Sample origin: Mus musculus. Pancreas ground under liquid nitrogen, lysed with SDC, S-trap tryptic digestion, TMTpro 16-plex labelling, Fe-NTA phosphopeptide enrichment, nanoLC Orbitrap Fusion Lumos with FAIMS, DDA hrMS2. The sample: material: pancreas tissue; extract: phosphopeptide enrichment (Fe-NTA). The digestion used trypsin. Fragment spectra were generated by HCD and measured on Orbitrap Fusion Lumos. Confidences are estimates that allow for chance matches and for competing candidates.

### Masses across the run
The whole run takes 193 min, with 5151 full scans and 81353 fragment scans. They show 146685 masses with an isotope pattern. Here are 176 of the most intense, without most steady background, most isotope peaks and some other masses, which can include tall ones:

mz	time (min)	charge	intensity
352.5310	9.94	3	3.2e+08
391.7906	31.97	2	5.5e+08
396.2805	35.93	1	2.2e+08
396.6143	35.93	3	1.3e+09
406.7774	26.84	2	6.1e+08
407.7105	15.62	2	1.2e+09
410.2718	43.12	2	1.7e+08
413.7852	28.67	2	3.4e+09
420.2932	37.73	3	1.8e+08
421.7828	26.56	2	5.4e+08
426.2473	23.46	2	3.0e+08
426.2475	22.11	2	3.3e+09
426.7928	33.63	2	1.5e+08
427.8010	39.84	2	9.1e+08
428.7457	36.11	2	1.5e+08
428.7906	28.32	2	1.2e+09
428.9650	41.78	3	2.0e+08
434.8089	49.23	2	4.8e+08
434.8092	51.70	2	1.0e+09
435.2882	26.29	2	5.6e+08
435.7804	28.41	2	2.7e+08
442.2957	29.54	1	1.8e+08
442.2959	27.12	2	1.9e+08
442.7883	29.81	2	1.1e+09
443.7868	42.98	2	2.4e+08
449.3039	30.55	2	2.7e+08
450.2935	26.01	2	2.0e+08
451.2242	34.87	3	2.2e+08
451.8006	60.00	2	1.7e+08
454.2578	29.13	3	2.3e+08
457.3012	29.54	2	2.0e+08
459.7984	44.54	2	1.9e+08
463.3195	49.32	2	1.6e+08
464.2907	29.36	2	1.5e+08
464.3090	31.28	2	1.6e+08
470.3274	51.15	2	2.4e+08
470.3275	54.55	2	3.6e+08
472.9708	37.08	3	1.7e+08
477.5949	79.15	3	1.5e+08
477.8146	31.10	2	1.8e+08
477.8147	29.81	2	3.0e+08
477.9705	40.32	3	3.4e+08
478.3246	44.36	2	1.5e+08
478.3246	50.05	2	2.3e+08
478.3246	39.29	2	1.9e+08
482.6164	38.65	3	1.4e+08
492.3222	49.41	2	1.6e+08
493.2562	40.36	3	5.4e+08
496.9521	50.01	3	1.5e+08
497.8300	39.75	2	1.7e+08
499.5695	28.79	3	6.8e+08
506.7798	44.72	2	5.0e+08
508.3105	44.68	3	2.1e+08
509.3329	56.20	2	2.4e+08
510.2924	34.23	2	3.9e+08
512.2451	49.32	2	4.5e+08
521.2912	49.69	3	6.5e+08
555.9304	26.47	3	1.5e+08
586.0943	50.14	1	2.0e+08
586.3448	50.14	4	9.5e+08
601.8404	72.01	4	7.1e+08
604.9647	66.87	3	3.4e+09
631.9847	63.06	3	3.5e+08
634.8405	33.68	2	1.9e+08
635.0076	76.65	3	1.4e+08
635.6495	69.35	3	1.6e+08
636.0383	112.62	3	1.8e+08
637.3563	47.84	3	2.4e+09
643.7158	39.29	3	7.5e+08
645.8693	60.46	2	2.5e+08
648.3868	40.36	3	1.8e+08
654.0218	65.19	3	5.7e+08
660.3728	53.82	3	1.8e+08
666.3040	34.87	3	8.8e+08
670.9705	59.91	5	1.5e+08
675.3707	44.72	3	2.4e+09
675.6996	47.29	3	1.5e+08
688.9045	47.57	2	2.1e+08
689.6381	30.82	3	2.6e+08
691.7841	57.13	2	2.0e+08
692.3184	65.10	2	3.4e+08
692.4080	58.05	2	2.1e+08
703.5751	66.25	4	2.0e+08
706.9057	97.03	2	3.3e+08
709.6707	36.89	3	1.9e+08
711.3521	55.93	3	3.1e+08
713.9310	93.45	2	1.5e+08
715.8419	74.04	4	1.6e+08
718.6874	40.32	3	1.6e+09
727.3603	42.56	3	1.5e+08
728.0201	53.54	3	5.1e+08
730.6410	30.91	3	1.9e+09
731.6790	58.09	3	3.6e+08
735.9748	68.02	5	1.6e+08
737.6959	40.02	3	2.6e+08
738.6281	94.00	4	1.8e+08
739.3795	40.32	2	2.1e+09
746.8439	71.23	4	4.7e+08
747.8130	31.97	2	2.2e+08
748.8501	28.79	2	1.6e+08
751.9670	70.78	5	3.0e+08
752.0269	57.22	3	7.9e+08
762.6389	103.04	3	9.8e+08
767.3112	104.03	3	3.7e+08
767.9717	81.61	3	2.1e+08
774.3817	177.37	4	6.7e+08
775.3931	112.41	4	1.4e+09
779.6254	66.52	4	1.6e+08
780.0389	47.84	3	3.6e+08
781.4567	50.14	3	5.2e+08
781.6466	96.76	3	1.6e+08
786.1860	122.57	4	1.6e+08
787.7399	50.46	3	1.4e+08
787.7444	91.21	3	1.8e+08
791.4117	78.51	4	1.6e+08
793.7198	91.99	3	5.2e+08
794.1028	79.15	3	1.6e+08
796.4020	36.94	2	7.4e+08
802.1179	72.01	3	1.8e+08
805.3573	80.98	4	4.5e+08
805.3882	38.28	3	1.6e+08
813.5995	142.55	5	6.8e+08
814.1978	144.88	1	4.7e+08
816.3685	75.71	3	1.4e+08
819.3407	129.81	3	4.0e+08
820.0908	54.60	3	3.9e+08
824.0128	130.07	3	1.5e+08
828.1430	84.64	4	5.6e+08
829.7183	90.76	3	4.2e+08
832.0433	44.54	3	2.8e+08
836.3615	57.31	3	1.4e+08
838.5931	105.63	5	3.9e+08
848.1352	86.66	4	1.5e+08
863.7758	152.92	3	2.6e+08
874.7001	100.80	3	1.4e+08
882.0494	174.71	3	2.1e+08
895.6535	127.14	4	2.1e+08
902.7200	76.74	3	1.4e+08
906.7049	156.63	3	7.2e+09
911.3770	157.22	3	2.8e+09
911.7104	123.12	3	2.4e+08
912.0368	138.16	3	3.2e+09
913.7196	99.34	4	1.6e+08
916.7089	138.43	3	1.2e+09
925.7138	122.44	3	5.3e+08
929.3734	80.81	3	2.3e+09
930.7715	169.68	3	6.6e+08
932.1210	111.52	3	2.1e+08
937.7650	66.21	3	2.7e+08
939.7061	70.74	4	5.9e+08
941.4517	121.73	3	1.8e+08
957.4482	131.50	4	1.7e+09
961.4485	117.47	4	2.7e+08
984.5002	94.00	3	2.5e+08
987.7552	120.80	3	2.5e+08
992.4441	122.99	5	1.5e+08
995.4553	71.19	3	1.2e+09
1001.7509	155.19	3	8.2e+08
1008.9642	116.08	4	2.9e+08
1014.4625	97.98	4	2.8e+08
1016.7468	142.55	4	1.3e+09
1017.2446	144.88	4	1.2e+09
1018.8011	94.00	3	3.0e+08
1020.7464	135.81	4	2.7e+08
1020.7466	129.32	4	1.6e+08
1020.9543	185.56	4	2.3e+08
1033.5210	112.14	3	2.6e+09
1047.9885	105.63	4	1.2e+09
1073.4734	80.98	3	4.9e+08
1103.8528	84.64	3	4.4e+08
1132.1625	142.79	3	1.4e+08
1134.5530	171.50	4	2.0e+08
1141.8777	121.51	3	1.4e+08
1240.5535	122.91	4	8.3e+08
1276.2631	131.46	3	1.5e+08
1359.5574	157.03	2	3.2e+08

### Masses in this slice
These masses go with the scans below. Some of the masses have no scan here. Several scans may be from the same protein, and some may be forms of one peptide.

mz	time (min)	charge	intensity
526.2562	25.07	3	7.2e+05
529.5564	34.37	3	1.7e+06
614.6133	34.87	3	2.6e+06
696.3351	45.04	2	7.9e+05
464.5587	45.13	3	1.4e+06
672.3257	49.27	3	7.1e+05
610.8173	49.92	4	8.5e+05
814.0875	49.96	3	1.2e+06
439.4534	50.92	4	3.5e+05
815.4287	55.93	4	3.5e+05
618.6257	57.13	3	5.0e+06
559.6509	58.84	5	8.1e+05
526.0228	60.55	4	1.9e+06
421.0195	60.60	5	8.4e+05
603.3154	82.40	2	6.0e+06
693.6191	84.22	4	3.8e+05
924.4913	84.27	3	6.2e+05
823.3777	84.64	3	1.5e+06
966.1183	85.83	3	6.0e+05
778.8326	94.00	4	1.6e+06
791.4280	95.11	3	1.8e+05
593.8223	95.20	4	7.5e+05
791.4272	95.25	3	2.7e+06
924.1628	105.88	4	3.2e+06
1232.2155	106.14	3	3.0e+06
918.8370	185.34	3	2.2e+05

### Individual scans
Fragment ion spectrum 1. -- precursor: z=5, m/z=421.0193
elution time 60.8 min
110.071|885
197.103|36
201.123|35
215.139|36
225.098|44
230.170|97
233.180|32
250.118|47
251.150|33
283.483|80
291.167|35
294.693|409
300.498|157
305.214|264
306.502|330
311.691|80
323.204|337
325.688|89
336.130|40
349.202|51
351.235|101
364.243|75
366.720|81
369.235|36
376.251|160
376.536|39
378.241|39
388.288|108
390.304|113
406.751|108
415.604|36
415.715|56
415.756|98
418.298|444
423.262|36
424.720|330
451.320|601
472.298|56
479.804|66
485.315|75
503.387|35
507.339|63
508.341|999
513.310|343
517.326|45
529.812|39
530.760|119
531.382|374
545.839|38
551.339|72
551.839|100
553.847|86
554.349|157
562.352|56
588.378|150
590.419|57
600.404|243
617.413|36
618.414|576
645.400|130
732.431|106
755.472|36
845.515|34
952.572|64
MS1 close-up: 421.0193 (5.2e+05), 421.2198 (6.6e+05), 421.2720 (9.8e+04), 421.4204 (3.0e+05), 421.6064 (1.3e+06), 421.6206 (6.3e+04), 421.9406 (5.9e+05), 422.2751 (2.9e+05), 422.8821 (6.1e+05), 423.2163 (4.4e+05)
Ranked matches: {"(tmtpro)-AHHES(ph)PDLELHK(tmtpro)": "99%"}
Explained peaks: {"Imm-H": 110.071, "y(2)++": 294.693, "tag ion": 305.214, "b(3)++": 325.688, "y(3)++": 351.235, "b(1)": 376.251, "y(4)-H2O++": 406.751, "y(4)++": 415.756, "b(5)-H3PO4++": 424.720, "y(1)": 451.320, "y(5)++": 472.298, "a(2)": 485.315, "b(2)": 513.310, "y(6)++": 529.812, "b(7)-H3PO4++": 530.760, "y(2)": 588.378}

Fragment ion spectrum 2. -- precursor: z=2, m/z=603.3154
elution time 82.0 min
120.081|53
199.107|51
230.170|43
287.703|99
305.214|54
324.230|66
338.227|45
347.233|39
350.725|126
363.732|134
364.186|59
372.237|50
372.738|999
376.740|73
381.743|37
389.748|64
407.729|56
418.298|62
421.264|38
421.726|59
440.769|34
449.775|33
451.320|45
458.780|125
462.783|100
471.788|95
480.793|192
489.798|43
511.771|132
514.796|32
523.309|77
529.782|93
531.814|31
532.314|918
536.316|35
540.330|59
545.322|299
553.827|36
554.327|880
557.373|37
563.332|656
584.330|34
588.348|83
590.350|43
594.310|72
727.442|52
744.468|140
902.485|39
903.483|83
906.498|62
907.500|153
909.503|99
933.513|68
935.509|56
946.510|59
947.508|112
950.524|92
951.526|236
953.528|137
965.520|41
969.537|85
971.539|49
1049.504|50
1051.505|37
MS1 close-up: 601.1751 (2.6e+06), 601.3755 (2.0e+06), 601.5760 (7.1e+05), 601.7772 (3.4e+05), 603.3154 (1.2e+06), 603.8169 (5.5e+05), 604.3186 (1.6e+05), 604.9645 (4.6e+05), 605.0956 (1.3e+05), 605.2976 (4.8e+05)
Ranked matches: {"(tmtpro)-IRTS(ph)PTF": "98%"}
Explained peaks: {"Imm-F": 120.081, "tag ion": 305.214, "y(3)": 364.186, "b(4)-H3PO4++": 372.738, "b(1)": 418.298, "b(5)-H3PO4++": 421.264, "b(4)++": 421.726, "b(6)-H3PO4++": 471.788, "b(6)-H2O++": 511.771, "precursor-H3PO4++": 554.327, "b(2)-NH3": 557.373, "precursor-H2O++": 594.310, "b(4)-H3PO4": 744.468}

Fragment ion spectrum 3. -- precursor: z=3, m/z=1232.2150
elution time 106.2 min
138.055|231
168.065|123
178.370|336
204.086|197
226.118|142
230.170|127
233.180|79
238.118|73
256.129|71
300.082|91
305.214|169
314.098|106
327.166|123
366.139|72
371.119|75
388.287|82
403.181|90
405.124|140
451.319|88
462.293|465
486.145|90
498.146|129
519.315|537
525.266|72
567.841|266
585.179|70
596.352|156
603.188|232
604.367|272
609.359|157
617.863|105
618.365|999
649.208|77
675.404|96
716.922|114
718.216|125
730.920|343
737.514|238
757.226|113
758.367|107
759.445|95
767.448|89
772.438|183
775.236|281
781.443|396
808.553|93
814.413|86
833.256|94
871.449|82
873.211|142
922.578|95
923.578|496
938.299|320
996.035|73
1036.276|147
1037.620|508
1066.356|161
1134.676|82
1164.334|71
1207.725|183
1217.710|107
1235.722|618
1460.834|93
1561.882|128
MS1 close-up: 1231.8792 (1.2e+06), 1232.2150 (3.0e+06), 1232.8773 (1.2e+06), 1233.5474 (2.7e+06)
Ranked matches: {"(tmtpro)-K(tmtpro)ADNPTPQTPGTSSLSQLGAYGDS(ph)EDS(ph)DS isolated at M+1": "50%", "(tmtpro)-K(tmtpro)ADNPTPQTPGTSSLSQLGAYGDS(ph)EDSDS(ph) isolated at M+1": "30%"}
The doubt is over which residue is modified.
Explained peaks for the first candidate: {"PQ internal": 226.118, "TPG-H2O internal": 238.118, "TPG internal": 256.129, "tag ion": 305.214, "TPQ internal": 327.166, "y(4)-H3PO4": 405.124, "b(3)++": 462.293, "b(4)++": 519.315, "PTPQT internal": 525.266, "b(5)++": 567.841, "b(6)-H2O++": 609.359, "b(6)++": 618.365, "b(8)++": 730.920, "b(1)": 737.514, "b(9)-H2O++": 772.438, "b(9)++": 781.443, "b(2)": 808.553, "y(8)-H3PO4": 873.211, "b(3)": 923.578, "b(14)++": 996.035, "y(9)-H3PO4": 1036.276, "b(4)": 1037.620, "b(5)": 1134.676, "y(11)-H3PO4": 1164.334, "a(6)": 1207.725, "b(6)-H2O": 1217.710, "b(6)": 1235.722, "b(8)": 1460.834, "b(9)": 1561.882}

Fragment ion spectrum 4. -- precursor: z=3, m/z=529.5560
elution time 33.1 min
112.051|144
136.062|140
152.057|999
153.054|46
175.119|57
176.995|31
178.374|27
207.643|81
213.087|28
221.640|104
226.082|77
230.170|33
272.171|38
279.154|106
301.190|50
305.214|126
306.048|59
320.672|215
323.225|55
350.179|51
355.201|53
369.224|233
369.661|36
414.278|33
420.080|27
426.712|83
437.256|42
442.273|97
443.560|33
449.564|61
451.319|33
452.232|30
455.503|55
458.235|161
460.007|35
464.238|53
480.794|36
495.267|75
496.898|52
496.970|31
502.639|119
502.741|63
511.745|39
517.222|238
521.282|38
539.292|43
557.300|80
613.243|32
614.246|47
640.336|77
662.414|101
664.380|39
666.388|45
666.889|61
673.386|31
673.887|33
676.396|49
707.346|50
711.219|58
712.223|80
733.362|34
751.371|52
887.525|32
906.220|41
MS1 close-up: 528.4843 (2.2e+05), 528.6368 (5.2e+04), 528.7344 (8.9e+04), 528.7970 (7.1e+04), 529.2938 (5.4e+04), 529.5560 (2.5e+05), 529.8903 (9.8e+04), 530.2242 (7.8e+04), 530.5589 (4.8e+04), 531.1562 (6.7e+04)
Ranked matches: {"(tmtpro)-HDT(ph)PDTS(ph)PPR": "50%", "(tmtpro)-HDT(ph)PDT(ph)SPPR": "50%"}
The doubt is over which residue is modified.
Explained peaks for the first candidate: {"y(1)": 175.119, "b(1)++": 221.640, "y(2)": 272.171, "b(2)++": 279.154, "tag ion": 305.214, "b(3)-H3PO4++": 320.672, "y(3)": 369.224, "b(3)++": 369.661, "a(1)": 414.278, "b(5)-H3PO4++": 426.712, "b(1)": 442.273, "precursor-H3PO4+++": 496.898, "b(6)-H2O++": 517.222, "b(2)-H2O": 539.292, "b(2)": 557.300, "b(3)-H3PO4": 640.336, "y(7)-H3PO4": 751.371}

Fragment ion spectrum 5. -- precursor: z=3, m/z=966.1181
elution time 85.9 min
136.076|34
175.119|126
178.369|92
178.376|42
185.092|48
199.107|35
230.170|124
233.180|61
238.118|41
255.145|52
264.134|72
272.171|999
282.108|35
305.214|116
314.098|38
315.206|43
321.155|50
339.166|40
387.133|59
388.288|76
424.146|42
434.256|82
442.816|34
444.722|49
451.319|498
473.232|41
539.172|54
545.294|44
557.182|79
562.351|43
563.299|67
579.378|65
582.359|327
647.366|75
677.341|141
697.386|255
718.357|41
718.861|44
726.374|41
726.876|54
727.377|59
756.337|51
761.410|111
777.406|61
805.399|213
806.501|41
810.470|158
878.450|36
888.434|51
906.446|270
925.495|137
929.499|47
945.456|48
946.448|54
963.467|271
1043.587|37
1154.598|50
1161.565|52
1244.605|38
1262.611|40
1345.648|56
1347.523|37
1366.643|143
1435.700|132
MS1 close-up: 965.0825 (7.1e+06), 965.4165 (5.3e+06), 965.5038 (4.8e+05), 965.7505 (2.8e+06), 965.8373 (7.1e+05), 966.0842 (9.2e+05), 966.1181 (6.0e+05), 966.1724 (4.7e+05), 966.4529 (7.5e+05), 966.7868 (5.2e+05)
Ranked matches: {"(tmtpro)-EENQTGPTTTPS(ph)DTQDLDMK(tmtpro)": "90%", "(tmtpro)-EENQTGPTTT(ph)PSDTQDLDMK(tmtpro)": "5%"}
The doubt is over which residue is modified.
Explained peaks for the first candidate: {"PT internal": 199.107, "tag ion": 305.214, "b(1)": 434.256, "y(1)": 451.319, "b(2)": 563.299, "y(2)": 582.359, "b(3)": 677.341, "y(3)": 697.386, "y(10)-H3PO4++": 718.357, "y(10)-H3PO4++ isotope": 718.861, "a(4)": 777.406, "b(4)": 805.399, "y(4)": 810.470, "a(5)": 878.450, "b(5)-H2O": 888.434, "b(5)": 906.446, "y(5)": 925.495, "b(6)-H2O": 945.456, "b(6)-NH3": 946.448, "b(6)": 963.467, "y(7)": 1154.598, "b(8)": 1161.565, "b(9)-H2O": 1244.605, "b(9)": 1262.611, "b(10)-H2O": 1345.648, "y(10)-H3PO4": 1435.700}

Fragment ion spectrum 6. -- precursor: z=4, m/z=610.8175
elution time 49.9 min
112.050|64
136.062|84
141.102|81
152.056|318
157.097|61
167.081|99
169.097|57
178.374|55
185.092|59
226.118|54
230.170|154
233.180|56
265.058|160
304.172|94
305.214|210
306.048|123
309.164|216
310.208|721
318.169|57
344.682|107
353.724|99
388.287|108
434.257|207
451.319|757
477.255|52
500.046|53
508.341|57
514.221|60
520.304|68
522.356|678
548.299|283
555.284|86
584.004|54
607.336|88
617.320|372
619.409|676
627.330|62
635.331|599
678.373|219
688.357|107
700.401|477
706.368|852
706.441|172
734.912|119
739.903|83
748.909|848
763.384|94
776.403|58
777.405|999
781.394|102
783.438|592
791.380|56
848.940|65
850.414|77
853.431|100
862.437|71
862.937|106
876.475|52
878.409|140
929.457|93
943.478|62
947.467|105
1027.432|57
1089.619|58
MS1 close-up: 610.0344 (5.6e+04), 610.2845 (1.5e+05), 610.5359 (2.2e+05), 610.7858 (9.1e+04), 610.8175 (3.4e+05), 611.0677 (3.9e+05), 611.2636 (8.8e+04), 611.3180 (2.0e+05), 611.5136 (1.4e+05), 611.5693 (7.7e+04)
Ranked matches: {"(tmtpro)-ENSAAPS(ph)PGRPQSASPAK(tmtpro)": "99%"}
Explained peaks: {"AP-CO internal": 141.102, "SP-CO internal": 157.097, "SP-H2O internal": 167.081, "AP internal": 169.097, "SP internal": 185.092, "PQ internal": 226.118, "PS(ph) internal": 265.058, "tag ion": 305.214, "y(3)++": 310.208, "y(4)++": 353.724, "b(1)": 434.257, "y(1)": 451.319, "a(2)": 520.304, "y(2)": 522.356, "b(2)": 548.299, "y(13)+++": 555.284, "a(3)": 607.336, "b(3)-H2O": 617.320, "y(3)": 619.409, "b(10)-H3PO4++": 627.330, "b(3)": 635.331, "a(4)": 678.373, "b(4)-H2O": 688.357, "y(11)++": 700.401, "b(4)": 706.368, "y(4)": 706.441, "y(12)-H3PO4++": 734.912, "b(5)": 777.405, "y(13)-H3PO4++": 783.438, "b(15)-H3PO4++": 862.437, "b(15)-H3PO4++ isotope": 862.937, "b(7)-H3PO4": 943.478, "y(8)": 1089.619}

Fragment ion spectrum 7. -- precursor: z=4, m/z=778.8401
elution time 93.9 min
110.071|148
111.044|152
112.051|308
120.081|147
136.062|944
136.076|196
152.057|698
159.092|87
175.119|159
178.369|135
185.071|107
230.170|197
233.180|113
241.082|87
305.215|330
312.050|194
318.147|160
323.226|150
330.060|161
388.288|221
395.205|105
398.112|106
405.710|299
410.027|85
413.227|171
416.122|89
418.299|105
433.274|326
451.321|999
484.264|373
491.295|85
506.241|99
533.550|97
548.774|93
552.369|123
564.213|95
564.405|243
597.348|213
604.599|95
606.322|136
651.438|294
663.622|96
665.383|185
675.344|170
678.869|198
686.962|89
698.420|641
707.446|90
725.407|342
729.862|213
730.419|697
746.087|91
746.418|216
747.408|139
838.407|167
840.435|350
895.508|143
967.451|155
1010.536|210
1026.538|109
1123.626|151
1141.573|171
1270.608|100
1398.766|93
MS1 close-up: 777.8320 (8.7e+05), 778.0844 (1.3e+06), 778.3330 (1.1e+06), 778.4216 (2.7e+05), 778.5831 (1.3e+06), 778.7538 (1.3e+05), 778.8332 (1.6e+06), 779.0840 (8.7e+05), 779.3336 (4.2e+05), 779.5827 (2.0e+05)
Ranked matches: {"(tmtpro)-WDS(ph)YENFNQHHEDSVDGALAHTR": "95%"}
Explained peaks: {"Imm-H": 110.071, "Imm-F": 120.081, "Imm-Y": 136.076, "Imm-W": 159.092, "y(1)": 175.119, "tag ion": 305.215, "y(3)": 413.227, "y(4)": 484.264, "b(1)": 491.295, "y(5)": 597.348, "b(2)": 606.322, "b(3)-H3PO4": 675.344, "y(7)": 725.407, "b(4)-H3PO4": 838.407, "y(8)": 840.435, "y(17)++": 967.451, "y(10)": 1026.538, "y(12)": 1270.608}

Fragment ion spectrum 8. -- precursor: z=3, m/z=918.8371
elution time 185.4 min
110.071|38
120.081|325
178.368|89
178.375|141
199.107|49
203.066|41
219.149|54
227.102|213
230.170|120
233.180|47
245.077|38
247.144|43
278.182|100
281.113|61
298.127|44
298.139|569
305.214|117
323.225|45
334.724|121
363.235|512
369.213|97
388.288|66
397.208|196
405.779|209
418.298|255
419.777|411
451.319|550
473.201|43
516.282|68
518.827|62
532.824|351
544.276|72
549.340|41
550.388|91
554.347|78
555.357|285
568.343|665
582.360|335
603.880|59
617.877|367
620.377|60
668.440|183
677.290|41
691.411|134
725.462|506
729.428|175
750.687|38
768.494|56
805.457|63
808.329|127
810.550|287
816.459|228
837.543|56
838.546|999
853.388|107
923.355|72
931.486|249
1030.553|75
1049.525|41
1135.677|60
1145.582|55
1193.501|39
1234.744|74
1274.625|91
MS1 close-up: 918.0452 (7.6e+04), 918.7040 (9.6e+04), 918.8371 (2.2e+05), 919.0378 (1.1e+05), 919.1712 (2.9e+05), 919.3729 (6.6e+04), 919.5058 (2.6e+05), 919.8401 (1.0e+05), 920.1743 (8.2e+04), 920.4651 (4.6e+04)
Ranked matches: {"(tmtpro)-LHLGIPEAVFVEDVDSFMK(tmtpro)": "99%"}
Explained peaks: {"Imm-H": 110.071, "Imm-F": 120.081, "PE-CO internal": 199.107, "DS internal": 203.066, "VF-CO internal": 219.149, "PE internal": 227.102, "ED internal": 245.077, "VF internal": 247.144, "b(2)++": 278.182, "PEA internal": 298.139, "tag ion": 305.214, "b(3)++": 334.724, "b(4)++": 363.235, "GIPE internal": 397.208, "b(1)": 418.298, "b(5)++": 419.777, "y(1)": 451.319, "b(7)++": 532.824, "PEAVF internal": 544.276, "b(2)": 555.357, "b(8)++": 568.343, "y(2)": 582.360, "b(9)++": 617.877, "b(3)": 668.440, "b(10)++": 691.411, "b(4)": 725.462, "y(3)": 729.428, "a(5)": 810.550, "y(4)": 816.459, "b(5)": 838.546, "y(5)": 931.486, "y(6)": 1030.553, "b(8)": 1135.677, "y(7)": 1145.582, "b(9)": 1234.744, "y(8)": 1274.625}

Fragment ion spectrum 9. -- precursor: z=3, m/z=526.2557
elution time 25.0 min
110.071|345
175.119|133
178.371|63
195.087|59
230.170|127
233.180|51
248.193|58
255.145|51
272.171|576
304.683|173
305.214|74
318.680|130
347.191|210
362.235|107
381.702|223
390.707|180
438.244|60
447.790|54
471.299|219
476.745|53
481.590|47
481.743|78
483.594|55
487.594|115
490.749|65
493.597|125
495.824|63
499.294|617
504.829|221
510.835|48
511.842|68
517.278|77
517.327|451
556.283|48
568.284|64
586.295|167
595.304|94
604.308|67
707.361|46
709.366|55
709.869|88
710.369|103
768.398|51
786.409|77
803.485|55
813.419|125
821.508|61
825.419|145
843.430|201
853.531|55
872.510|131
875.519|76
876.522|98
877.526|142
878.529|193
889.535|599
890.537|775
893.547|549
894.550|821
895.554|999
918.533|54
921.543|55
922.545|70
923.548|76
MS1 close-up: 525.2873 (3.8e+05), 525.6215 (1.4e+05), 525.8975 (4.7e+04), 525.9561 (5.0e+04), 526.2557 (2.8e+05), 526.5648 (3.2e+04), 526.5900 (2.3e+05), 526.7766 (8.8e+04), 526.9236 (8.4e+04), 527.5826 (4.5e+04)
Ranked matches: {"(tmtpro)-GHHGSLGTSS(ph)PR": "55%", "(tmtpro)-GHHGS(ph)LGTSSPR": "30%", "(tmtpro)-GHHGSLGT(ph)SSPR": "10%"}
The doubt is over which residue is modified.
Explained peaks for the first candidate: {"Imm-H": 110.071, "y(1)": 175.119, "y(2)-NH3": 255.145, "y(2)": 272.171, "tag ion": 305.214, "b(3)++": 318.680, "b(4)++": 347.191, "b(1)": 362.235, "b(5)-H2O++": 381.702, "b(5)++": 390.707, "b(6)-H2O++": 438.244, "a(2)": 471.299, "y(10)-H3PO4++": 490.749, "precursor-H3PO4+++": 493.597, "b(2)": 499.294, "b(8)-H2O++": 517.278, "y(6)-H3PO4": 586.295, "b(10)-H3PO4++": 604.308, "y(8)-H3PO4": 786.409, "y(9)-H3PO4": 843.430}

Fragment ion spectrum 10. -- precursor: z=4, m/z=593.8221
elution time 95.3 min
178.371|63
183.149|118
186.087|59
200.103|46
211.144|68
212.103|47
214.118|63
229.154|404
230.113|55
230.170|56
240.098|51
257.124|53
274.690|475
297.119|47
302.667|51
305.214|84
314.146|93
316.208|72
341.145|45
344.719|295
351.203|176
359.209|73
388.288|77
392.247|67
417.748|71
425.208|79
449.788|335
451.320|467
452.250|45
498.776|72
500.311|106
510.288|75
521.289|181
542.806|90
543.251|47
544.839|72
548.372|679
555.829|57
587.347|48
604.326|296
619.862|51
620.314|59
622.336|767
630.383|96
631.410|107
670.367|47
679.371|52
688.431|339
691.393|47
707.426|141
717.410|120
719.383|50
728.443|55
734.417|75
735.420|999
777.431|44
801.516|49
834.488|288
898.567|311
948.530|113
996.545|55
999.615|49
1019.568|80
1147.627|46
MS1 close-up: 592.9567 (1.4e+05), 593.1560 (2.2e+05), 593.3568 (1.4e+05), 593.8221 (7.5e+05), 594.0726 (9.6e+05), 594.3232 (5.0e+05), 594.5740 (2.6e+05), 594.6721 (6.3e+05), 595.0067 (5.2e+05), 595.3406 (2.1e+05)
Ranked matches: {"(tmtpro)-SETLVNAQQTPLGT(ph)PK(tmtpro)": "99%"}
Explained peaks: {"PL-CO internal": 183.149, "NA internal": 186.087, "AQ internal": 200.103, "PL internal": 211.144, "QT-H2O internal": 212.103, "VN internal": 214.118, "QT internal": 230.113, "QQ internal": 257.124, "y(2)++": 274.690, "tag ion": 305.214, "NAQ internal": 314.146, "y(3)-H3PO4++": 316.208, "y(4)-H3PO4++": 344.719, "b(1)": 392.247, "y(6)-H3PO4++": 449.788, "y(1)": 451.320, "y(6)++": 498.776, "y(7)-H3PO4++": 500.311, "b(2)": 521.289, "y(2)": 548.372, "b(3)-H2O": 604.326, "b(3)": 622.336, "y(3)-H3PO4": 631.410, "y(4)-H3PO4": 688.431, "a(4)": 707.426, "b(4)-H2O": 717.410, "b(4)": 735.420, "y(5)-H3PO4": 801.516, "b(5)": 834.488, "y(6)-H3PO4": 898.567, "b(6)": 948.530, "y(6)": 996.545, "y(7)-H3PO4": 999.615, "b(7)": 1019.568, "b(8)": 1147.627}

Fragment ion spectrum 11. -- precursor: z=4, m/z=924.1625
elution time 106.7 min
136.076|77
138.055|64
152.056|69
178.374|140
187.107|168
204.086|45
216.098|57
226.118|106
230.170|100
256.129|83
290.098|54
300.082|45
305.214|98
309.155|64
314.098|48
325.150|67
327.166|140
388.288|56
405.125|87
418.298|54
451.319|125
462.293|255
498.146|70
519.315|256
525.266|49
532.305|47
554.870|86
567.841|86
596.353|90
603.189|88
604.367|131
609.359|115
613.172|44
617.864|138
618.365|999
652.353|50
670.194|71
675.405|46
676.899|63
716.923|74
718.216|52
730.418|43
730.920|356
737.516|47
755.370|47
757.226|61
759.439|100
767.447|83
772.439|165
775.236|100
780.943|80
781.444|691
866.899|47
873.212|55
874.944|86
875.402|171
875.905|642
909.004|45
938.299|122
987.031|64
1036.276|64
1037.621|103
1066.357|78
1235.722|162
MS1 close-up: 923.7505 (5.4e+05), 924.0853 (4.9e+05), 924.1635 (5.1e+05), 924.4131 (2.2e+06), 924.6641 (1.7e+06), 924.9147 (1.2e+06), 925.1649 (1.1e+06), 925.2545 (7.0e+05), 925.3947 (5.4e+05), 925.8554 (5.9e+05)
Ranked matches: {"(tmtpro)-K(tmtpro)ADNPTPQTPGTSSLSQLGAYGDS(ph)EDS(ph)DS": "15%", "(tmtpro)-K(tmtpro)ADNPTPQTPGTS(ph)SLSQLGAYGDSEDS(ph)DS": "15%", "(tmtpro)-K(tmtpro)ADNPTPQTPGTSS(ph)LSQLGAYGDSEDS(ph)DS": "10%", "(tmtpro)-K(tmtpro)ADNPTPQT(ph)PGTSSLSQLGAYGDSEDS(ph)DS": "5%"}
The doubt is over which residue is modified.
Explained peaks for the first candidate: {"Imm-Y": 136.076, "SQ internal": 216.098, "PQ internal": 226.118, "TPG internal": 256.129, "y(3)-H3PO4": 290.098, "tag ion": 305.214, "TPQ-H2O internal": 309.155, "TPQ internal": 327.166, "y(4)-H3PO4": 405.125, "b(3)++": 462.293, "b(4)++": 519.315, "PTPQT internal": 525.266, "b(5)++": 567.841, "b(6)-H2O++": 609.359, "b(6)++": 618.365, "b(8)++": 730.920, "b(1)": 737.516, "b(9)-H2O++": 772.439, "b(9)++": 781.444, "y(8)-H3PO4": 873.212, "b(12)++": 909.004, "b(14)-H2O++": 987.031, "y(9)-H3PO4": 1036.276, "b(4)": 1037.621, "b(6)": 1235.722}

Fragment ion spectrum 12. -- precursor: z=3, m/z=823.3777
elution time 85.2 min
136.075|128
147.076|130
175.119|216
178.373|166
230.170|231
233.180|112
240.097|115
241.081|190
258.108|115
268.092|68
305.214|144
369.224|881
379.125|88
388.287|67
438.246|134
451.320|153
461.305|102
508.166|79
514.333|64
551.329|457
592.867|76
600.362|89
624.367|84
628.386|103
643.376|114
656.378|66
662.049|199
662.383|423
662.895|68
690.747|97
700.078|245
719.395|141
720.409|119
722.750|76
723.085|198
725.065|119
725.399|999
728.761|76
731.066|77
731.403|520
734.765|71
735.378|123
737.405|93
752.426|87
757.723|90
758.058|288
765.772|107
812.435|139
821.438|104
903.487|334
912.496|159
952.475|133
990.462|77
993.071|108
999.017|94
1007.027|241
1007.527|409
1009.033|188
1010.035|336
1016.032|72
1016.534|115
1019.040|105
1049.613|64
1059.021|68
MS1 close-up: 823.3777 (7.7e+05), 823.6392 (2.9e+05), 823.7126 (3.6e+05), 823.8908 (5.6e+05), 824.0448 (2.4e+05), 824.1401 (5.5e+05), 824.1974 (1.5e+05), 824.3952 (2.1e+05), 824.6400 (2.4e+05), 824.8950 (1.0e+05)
Ranked matches: {"(tmtpro)-GVYQK(tmtpro)AS(ph)DS(ph)DLS(ph)PPR": "98%"}
Explained peaks: {"Imm-Y": 136.075, "y(1)": 175.119, "tag ion": 305.214, "y(3)": 369.224, "y(4)-H3PO4": 438.246, "b(2)": 461.305, "y(5)-H3PO4": 551.329, "b(5)++": 592.867, "b(3)": 624.367, "b(6)++": 628.386, "b(7)-H3PO4++": 662.895, "b(8)-H3PO4++": 720.409, "b(4)": 752.426}

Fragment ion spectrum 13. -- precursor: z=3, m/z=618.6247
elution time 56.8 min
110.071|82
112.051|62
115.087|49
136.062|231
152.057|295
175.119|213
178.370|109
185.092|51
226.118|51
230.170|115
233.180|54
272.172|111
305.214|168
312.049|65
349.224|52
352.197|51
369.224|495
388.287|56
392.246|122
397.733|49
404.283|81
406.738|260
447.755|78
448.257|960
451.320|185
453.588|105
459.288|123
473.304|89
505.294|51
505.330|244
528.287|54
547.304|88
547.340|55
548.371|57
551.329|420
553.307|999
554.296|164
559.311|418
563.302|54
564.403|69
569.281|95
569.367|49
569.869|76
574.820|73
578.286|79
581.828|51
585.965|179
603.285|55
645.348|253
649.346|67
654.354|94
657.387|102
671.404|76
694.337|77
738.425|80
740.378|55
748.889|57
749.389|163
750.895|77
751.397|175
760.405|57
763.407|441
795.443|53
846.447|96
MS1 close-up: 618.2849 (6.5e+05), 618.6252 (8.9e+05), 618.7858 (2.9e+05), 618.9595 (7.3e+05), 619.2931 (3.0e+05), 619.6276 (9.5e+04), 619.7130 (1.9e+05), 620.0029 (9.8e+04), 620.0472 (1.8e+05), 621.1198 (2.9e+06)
Ranked matches: {"(tmtpro)-VRHDT(ph)PDLS(ph)PPR": "99%"}
Explained peaks: {"Imm-H": 110.071, "y(1)": 175.119, "y(2)": 272.172, "tag ion": 305.214, "b(3)++": 349.224, "y(3)-NH3": 352.197, "y(3)": 369.224, "b(4)-H2O++": 397.733, "b(1)": 404.283, "b(4)++": 406.738, "b(5)-H3PO4++": 448.257, "y(5)-H3PO4": 551.329, "b(7)-H3PO4++": 554.296, "precursor-H3PO4+++": 585.965, "b(7)++": 603.285, "b(9)-H3PO4++": 694.337, "y(7)-H3PO4": 763.407, "b(4)-NH3": 795.443}

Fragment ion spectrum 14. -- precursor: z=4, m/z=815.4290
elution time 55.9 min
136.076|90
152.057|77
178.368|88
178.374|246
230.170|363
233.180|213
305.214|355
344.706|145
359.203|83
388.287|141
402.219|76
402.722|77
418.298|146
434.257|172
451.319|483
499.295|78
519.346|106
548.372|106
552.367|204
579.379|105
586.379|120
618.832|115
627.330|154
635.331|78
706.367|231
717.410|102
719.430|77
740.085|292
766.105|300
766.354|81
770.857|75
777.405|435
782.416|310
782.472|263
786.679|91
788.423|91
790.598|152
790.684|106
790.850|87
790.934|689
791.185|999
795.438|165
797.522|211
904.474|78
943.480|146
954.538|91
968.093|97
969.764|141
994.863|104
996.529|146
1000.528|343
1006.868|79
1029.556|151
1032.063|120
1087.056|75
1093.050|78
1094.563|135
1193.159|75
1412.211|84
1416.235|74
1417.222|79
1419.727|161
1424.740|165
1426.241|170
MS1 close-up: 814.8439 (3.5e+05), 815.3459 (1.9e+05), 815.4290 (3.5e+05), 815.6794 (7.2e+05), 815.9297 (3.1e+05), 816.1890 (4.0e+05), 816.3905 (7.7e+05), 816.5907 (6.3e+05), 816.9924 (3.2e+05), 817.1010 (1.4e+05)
Against scan 6, the neutral mass is about 818.45 Da heavier. Recurring here: scan 6's b(1), b(3), b(4), b(5) and y(1). Shifted by that mass, divided by the ion's charge: that scan's y(3)++ to 719.430 (y(7)++ here).
Ranked matches: {"(tmtpro)-ENSAAPS(ph)PGRPQSASPAK(tmtpro)EEQK(tmtpro)": "90%"}
Explained peaks: {"tag ion": 305.214, "b(1)": 434.257, "y(1)": 451.319, "y(2)": 579.379, "b(10)-H3PO4++": 627.330, "b(3)": 635.331, "b(4)": 706.367, "y(7)++": 719.430, "y(15)+++": 740.085, "b(5)": 777.405, "precursor-H3PO4++++": 790.934, "precursor-H3PO4++++ isotope": 791.185, "y(20)+++": 904.474, "b(7)-H3PO4": 943.480, "y(12)++": 954.538}

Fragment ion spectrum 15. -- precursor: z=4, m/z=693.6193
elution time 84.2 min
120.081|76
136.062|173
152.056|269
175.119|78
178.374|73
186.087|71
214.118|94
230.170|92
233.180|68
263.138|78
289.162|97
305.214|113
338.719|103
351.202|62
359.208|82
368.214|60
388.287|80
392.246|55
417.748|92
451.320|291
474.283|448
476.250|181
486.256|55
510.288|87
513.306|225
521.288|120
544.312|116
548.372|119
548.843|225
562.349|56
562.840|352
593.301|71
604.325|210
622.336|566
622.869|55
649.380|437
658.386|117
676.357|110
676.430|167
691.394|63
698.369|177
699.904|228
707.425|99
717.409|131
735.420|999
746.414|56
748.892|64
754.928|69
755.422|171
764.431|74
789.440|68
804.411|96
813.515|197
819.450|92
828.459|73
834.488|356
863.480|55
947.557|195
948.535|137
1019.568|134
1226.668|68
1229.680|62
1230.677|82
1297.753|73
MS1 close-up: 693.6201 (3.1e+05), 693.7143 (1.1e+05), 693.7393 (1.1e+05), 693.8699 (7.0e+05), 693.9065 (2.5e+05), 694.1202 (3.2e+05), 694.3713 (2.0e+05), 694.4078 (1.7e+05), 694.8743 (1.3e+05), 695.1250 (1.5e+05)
Relative to scan 10, the neutral mass is about 399.19 Da heavier. The peaks in common include scan 10's b(1), b(2), b(3), b(4), b(5), b(6) and b(7). Moved by the same mass, divided by the ion's charge: that scan's y(2) to 947.557 (y(5) here), y(2)++ to 474.283 (y(5)++ here), y(6)++ to 698.369 (y(9)++ here).
Ranked matches: {"(tmtpro)-SETLVNAQQTPLGT(ph)PK(tmtpro)ENR": "99%"}
Explained peaks: {"y(1)": 175.119, "NA internal": 186.087, "VN internal": 214.118, "y(2)": 289.162, "tag ion": 305.214, "b(1)": 392.246, "y(5)++": 474.283, "b(2)": 521.288, "y(7)-H3PO4++": 544.312, "K(tmtpro)E internal": 562.349, "y(7)++": 593.301, "b(3)-H2O": 604.325, "b(3)": 622.336, "y(9)-H3PO4++": 649.380, "y(9)++": 698.369, "y(10)-H3PO4++": 699.904, "a(4)": 707.425, "b(4)-H2O": 717.409, "b(4)": 735.420, "y(10)++": 748.892, "y(11)-NH3++": 804.411, "b(5)": 834.488, "y(13)-H3PO4++": 863.480, "y(5)": 947.557, "b(6)": 948.535, "b(7)": 1019.568, "y(9)-H3PO4": 1297.753}

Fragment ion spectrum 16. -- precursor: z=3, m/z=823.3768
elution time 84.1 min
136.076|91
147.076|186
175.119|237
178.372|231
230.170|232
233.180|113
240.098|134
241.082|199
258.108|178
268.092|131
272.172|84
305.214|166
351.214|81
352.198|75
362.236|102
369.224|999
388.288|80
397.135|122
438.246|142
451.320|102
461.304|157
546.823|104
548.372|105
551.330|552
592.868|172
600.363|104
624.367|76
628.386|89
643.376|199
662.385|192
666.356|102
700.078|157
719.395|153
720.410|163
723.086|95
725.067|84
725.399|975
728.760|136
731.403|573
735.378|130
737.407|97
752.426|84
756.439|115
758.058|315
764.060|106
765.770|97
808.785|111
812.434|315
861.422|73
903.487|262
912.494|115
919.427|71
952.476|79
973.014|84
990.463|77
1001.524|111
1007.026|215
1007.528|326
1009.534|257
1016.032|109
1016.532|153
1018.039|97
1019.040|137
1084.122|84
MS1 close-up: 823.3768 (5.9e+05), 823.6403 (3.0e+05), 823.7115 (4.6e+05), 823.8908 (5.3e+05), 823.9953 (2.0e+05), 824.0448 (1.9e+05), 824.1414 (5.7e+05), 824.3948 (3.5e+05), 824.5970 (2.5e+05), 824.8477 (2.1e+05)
The same precursor as scan 12. The peaks in common include scan 12's b(2), b(3), b(4), b(5)++, b(6)++, y(1) and y(3).
Ranked matches: {"(tmtpro)-GVYQK(tmtpro)AS(ph)DS(ph)DLS(ph)PPR": "95%"}
Explained peaks: {"Imm-Y": 136.076, "y(1)": 175.119, "y(2)": 272.172, "tag ion": 305.214, "y(3)-H2O": 351.214, "y(3)-NH3": 352.198, "b(1)": 362.236, "y(3)": 369.224, "y(4)-H3PO4": 438.246, "b(2)": 461.304, "y(5)-H3PO4": 551.330, "b(5)++": 592.868, "b(3)": 624.367, "b(6)++": 628.386, "y(6)-H3PO4": 666.356, "b(8)-H3PO4++": 720.410, "b(4)": 752.426, "b(10)-H3PO4++": 861.422}

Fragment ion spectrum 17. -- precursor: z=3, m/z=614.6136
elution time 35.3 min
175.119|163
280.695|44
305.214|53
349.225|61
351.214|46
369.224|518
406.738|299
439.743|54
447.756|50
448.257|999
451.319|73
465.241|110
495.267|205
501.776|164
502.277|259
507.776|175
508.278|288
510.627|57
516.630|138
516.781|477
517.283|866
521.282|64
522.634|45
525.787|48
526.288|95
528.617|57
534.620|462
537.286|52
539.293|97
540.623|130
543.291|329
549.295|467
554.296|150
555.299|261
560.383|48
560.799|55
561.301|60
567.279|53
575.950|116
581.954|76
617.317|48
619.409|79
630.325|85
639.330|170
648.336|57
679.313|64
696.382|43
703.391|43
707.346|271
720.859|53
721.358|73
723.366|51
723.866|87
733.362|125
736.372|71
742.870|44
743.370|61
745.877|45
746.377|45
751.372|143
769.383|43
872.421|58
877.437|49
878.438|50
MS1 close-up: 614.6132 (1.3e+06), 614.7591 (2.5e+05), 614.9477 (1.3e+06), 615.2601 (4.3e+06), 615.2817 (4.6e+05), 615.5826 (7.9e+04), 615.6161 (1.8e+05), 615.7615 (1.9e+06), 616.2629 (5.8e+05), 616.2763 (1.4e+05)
Ranked matches: {"(tmtpro)-VRHDT(ph)PDTS(ph)PPR": "95%"}
Explained peaks: {"y(1)": 175.119, "b(2)++": 280.695, "tag ion": 305.214, "b(3)++": 349.225, "y(3)-H2O": 351.214, "y(3)": 369.224, "b(4)++": 406.738, "b(5)-H3PO4++": 448.257, "y(5)-H3PO4": 539.293, "b(7)-H3PO4++": 554.296, "b(2)": 560.383, "precursor-H3PO4+++": 581.954, "y(7)-H3PO4": 751.372}

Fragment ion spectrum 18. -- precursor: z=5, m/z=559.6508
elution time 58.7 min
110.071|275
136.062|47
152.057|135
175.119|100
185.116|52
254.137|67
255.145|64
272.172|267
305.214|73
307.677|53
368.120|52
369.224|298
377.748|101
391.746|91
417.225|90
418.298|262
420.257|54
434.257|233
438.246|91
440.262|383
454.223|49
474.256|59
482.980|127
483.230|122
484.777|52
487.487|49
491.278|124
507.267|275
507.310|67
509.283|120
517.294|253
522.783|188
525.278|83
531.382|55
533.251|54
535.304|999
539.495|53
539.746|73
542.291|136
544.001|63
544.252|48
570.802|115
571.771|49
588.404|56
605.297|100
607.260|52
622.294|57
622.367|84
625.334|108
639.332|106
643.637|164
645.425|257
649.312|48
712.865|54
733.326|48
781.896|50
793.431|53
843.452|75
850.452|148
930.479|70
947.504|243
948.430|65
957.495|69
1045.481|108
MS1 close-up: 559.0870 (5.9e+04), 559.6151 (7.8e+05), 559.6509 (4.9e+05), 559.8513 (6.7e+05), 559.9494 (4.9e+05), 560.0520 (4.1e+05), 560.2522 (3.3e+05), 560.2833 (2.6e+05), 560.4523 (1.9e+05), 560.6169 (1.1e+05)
Ranked matches: {"(tmtpro)-LLGGHGEDGHFHHDDQDSS(ph)PPR": "95%"}
Explained peaks: {"Imm-H": 110.071, "y(1)": 175.119, "y(3)++": 185.116, "y(2)-NH3": 255.145, "y(2)": 272.172, "tag ion": 305.214, "HDD internal": 368.120, "y(3)": 369.224, "b(5)++": 391.746, "b(1)": 418.298, "b(6)++": 420.257, "y(4)-H3PO4": 438.246, "b(7)++": 484.777, "y(5)-H3PO4": 525.278, "b(2)": 531.382, "b(8)++": 542.291, "b(9)++": 570.802, "b(3)": 588.404, "b(14)+++": 605.297, "b(10)++": 639.332, "b(15)+++": 643.637, "b(4)": 645.425, "b(11)++": 712.865}

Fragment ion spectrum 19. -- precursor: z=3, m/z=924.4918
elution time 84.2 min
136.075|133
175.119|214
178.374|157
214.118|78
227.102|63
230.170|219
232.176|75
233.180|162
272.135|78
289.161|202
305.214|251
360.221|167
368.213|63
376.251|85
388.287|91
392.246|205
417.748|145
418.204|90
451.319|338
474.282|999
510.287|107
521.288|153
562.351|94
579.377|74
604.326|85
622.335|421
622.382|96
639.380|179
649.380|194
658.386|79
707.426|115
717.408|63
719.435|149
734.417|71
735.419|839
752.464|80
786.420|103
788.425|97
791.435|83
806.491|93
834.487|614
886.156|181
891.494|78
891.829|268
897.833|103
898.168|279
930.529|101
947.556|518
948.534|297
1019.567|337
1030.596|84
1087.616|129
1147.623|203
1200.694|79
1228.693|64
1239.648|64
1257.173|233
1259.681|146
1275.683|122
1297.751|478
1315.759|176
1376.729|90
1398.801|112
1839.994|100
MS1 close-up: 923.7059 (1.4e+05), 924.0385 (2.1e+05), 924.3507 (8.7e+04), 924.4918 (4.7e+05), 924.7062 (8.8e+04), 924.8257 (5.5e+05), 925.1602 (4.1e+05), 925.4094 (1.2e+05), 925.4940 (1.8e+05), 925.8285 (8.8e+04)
The same neutral mass as scan 15, in a different charge state and at about the same time. Shared peaks include that scan's b(4), b(5), b(6), b(7), y(1), y(2), y(5) and y(5)++.
Ranked matches: {"(tmtpro)-SETLVNAQQTPLGT(ph)PK(tmtpro)ENR": "99%"}
Explained peaks: {"y(1)": 175.119, "VN internal": 214.118, "y(2)-NH3": 272.135, "y(2)": 289.161, "tag ion": 305.214, "b(1)": 392.246, "y(3)": 418.204, "y(5)++": 474.282, "b(2)": 521.288, "K(tmtpro)E internal": 562.351, "b(3)-H2O": 604.326, "b(3)": 622.335, "y(9)-H3PO4++": 649.380, "a(4)": 707.426, "b(4)-H2O": 717.408, "b(4)": 735.419, "a(5)": 806.491, "b(5)": 834.487, "precursor-H3PO4+++": 891.829, "y(5)": 947.556, "b(6)": 948.534, "b(7)": 1019.567, "y(6)-H3PO4": 1030.596, "y(7)-H3PO4": 1087.616, "b(8)": 1147.623, "y(8)-H3PO4": 1200.694, "b(9)": 1275.683, "y(9)-H3PO4": 1297.751, "b(10)": 1376.729, "y(10)-H3PO4": 1398.801, "y(14)-H3PO4": 1839.994}

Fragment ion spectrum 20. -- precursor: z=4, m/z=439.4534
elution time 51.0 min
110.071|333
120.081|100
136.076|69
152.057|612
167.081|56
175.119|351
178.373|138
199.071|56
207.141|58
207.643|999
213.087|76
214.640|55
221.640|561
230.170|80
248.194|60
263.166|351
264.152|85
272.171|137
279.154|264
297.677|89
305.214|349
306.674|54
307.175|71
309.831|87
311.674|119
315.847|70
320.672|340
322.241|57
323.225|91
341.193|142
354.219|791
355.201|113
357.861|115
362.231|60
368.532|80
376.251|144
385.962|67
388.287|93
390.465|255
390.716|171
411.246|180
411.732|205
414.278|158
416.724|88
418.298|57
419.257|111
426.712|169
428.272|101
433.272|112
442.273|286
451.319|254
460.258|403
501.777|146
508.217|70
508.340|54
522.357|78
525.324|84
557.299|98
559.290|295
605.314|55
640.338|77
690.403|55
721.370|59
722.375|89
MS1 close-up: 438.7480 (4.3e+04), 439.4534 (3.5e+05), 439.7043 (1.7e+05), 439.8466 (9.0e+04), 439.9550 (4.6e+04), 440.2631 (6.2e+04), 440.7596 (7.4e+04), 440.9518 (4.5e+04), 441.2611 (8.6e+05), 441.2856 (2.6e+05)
Ranked matches: {"(tmtpro)-HDT(ph)PDLS(ph)PPRR": "99%"}
Explained peaks: {"Imm-H": 110.071, "y(1)": 175.119, "PD internal": 213.087, "y(3)++": 214.640, "b(1)++": 221.640, "y(4)++": 263.166, "b(2)++": 279.154, "y(5)-H3PO4++": 297.677, "tag ion": 305.214, "b(3)-H3PO4++": 320.672, "y(6)-H3PO4++": 354.219, "y(3)-NH3": 411.246, "y(7)-H3PO4++": 411.732, "a(1)": 414.278, "b(5)-H3PO4++": 426.712, "y(3)": 428.272, "b(1)": 442.273, "y(8)-H3PO4++": 460.258, "y(4)": 525.324, "b(2)": 557.299, "b(3)-H3PO4": 640.338}

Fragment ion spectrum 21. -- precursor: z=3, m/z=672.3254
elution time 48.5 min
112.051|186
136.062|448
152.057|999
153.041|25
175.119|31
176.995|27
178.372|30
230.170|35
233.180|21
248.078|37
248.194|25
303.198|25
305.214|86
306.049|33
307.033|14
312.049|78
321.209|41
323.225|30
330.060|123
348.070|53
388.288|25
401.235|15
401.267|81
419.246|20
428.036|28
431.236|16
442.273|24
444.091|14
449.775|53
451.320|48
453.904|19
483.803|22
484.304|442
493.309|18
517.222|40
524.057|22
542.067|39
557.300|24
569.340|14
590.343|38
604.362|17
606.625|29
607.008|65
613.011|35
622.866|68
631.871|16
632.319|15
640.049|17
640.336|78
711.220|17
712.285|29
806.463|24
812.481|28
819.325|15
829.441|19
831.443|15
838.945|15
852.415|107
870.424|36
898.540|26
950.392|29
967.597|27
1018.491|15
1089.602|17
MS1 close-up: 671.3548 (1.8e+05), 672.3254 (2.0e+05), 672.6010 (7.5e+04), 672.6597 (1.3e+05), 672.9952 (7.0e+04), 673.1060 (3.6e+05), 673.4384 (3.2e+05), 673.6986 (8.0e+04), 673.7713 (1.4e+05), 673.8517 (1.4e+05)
Ranked matches: {"(tmtpro)-HDT(ph)PDPS(ph)PPRK(tmtpro)": "99%"}
Explained peaks: {"tag ion": 305.214, "y(4)++": 401.267, "b(1)": 442.273, "y(1)": 451.320, "y(6)-H3PO4++": 484.304, "b(2)": 557.300, "y(8)-H3PO4++": 590.343, "b(3)-H3PO4": 640.336, "b(5)-H3PO4": 852.415, "b(5)": 950.392, "y(6)-H3PO4": 967.597}

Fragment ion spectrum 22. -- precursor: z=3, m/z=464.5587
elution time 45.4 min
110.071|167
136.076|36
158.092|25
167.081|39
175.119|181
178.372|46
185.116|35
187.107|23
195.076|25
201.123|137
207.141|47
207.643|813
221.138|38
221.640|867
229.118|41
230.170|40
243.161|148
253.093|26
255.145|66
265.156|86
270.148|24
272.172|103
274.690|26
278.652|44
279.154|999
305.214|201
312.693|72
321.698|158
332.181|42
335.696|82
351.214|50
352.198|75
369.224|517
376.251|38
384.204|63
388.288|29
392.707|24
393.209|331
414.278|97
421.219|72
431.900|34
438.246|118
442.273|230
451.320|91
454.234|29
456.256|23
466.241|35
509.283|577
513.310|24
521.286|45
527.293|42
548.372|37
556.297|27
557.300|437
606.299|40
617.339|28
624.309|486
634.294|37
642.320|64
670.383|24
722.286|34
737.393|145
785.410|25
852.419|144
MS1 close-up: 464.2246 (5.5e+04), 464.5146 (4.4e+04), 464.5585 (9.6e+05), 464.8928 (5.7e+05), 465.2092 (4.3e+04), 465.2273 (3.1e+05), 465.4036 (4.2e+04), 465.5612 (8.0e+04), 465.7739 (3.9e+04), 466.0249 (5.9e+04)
Ranked matches: {"(tmtpro)-HDLDAS(ph)PPR": "99%"}
Explained peaks: {"Imm-H": 110.071, "y(1)-NH3": 158.092, "y(1)": 175.119, "y(3)++": 185.116, "DL-CO internal": 201.123, "b(1)++": 221.640, "DL internal": 229.118, "y(2)-NH3": 255.145, "b(2)-H2O++": 270.148, "y(2)": 272.172, "b(2)++": 279.154, "tag ion": 305.214, "b(3)++": 335.696, "y(3)-H2O": 351.214, "y(3)-NH3": 352.198, "y(3)": 369.224, "b(4)-H2O++": 384.204, "b(4)++": 393.209, "a(1)": 414.278, "precursor-H3PO4+++": 431.900, "y(4)-H3PO4": 438.246, "b(1)": 442.273, "y(5)-H3PO4": 509.283, "b(2)": 557.300, "y(6)-H3PO4": 624.309, "b(3)": 670.383, "y(6)": 722.286, "y(7)-H3PO4": 737.393, "b(4)": 785.410, "y(8)-H3PO4": 852.419}

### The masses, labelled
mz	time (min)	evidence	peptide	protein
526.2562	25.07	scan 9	(tmtpro)-GHHGSLGTSS(ph)PR (site uncertain)	Bud13
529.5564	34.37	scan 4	(tmtpro)-HDT(ph)PDTS(ph)PPR (site uncertain)	Bud13
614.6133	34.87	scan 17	(tmtpro)-VRHDT(ph)PDTS(ph)PPR	Bud13
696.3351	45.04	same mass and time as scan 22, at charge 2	(tmtpro)-HDLDAS(ph)PPR	Bud13
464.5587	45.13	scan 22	(tmtpro)-HDLDAS(ph)PPR	Bud13
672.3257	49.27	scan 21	(tmtpro)-HDT(ph)PDPS(ph)PPRK(tmtpro)	Bud13
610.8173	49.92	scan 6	(tmtpro)-ENSAAPS(ph)PGRPQSASPAK(tmtpro)	Palm
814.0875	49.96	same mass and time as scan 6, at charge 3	(tmtpro)-ENSAAPS(ph)PGRPQSASPAK(tmtpro)	Palm
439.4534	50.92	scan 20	(tmtpro)-HDT(ph)PDLS(ph)PPRR	Bud13
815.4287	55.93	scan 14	(tmtpro)-ENSAAPS(ph)PGRPQSASPAK(tmtpro)EEQK(tmtpro)	Palm
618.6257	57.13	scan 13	(tmtpro)-VRHDT(ph)PDLS(ph)PPR	Bud13
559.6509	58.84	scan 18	(tmtpro)-LLGGHGEDGHFHHDDQDSS(ph)PPR	Bud13
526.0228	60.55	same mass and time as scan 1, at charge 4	(tmtpro)-AHHES(ph)PDLELHK(tmtpro)	Bud13
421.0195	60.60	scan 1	(tmtpro)-AHHES(ph)PDLELHK(tmtpro)	Bud13
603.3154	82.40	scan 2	(tmtpro)-IRTS(ph)PTF	Rpl23a
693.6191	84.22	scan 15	(tmtpro)-SETLVNAQQTPLGT(ph)PK(tmtpro)ENR	Palm
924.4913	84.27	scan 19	(tmtpro)-SETLVNAQQTPLGT(ph)PK(tmtpro)ENR	Palm
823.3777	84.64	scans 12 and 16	(tmtpro)-GVYQK(tmtpro)AS(ph)DS(ph)DLS(ph)PPR	Bud13
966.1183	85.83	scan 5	(tmtpro)-EENQTGPTTTPS(ph)DTQDLDMK(tmtpro) (site uncertain)	Palm
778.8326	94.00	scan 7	(tmtpro)-WDS(ph)YENFNQHHEDSVDGALAHTR	Tns2
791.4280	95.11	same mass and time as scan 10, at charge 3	(tmtpro)-SETLVNAQQTPLGT(ph)PK(tmtpro)	Palm
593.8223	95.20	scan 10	(tmtpro)-SETLVNAQQTPLGT(ph)PK(tmtpro)	Palm
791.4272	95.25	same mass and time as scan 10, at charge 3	(tmtpro)-SETLVNAQQTPLGT(ph)PK(tmtpro)	Palm
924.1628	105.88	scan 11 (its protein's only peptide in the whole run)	(tmtpro)-K(tmtpro)ADNPTPQTPGTSSLSQLGAYGDS(ph)EDS(ph)DS (only a guess)	Yju2, if the peptide is right (rests on one peptide)
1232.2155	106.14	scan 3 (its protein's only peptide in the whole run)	(tmtpro)-K(tmtpro)ADNPTPQTPGTSSLSQLGAYGDS(ph)EDS(ph)DS isolated at M+1 (uncertain)	Yju2, if the peptide is right (rests on one peptide)
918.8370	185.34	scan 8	(tmtpro)-LHLGIPEAVFVEDVDSFMK(tmtpro)	Vbp1

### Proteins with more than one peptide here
- Scans 1, 4, 9, 12, 13, 16, 17, 18, 20, 21 and 22: 10 peptides of BUD13 homolog (Bud13, Q8R149). These scans cover residues 104-125, 127-138, 142-152, 192-204, 233-241, 255-266, 293-304 and 365-379 of its 637 residues.
- Scans 5, 6, 10, 14, 15 and 19: 5 peptides of Paralemmin-1 (Palm, Q9Z0P4). These scans cover residues 110-150 and 354-373 of its 383 residues.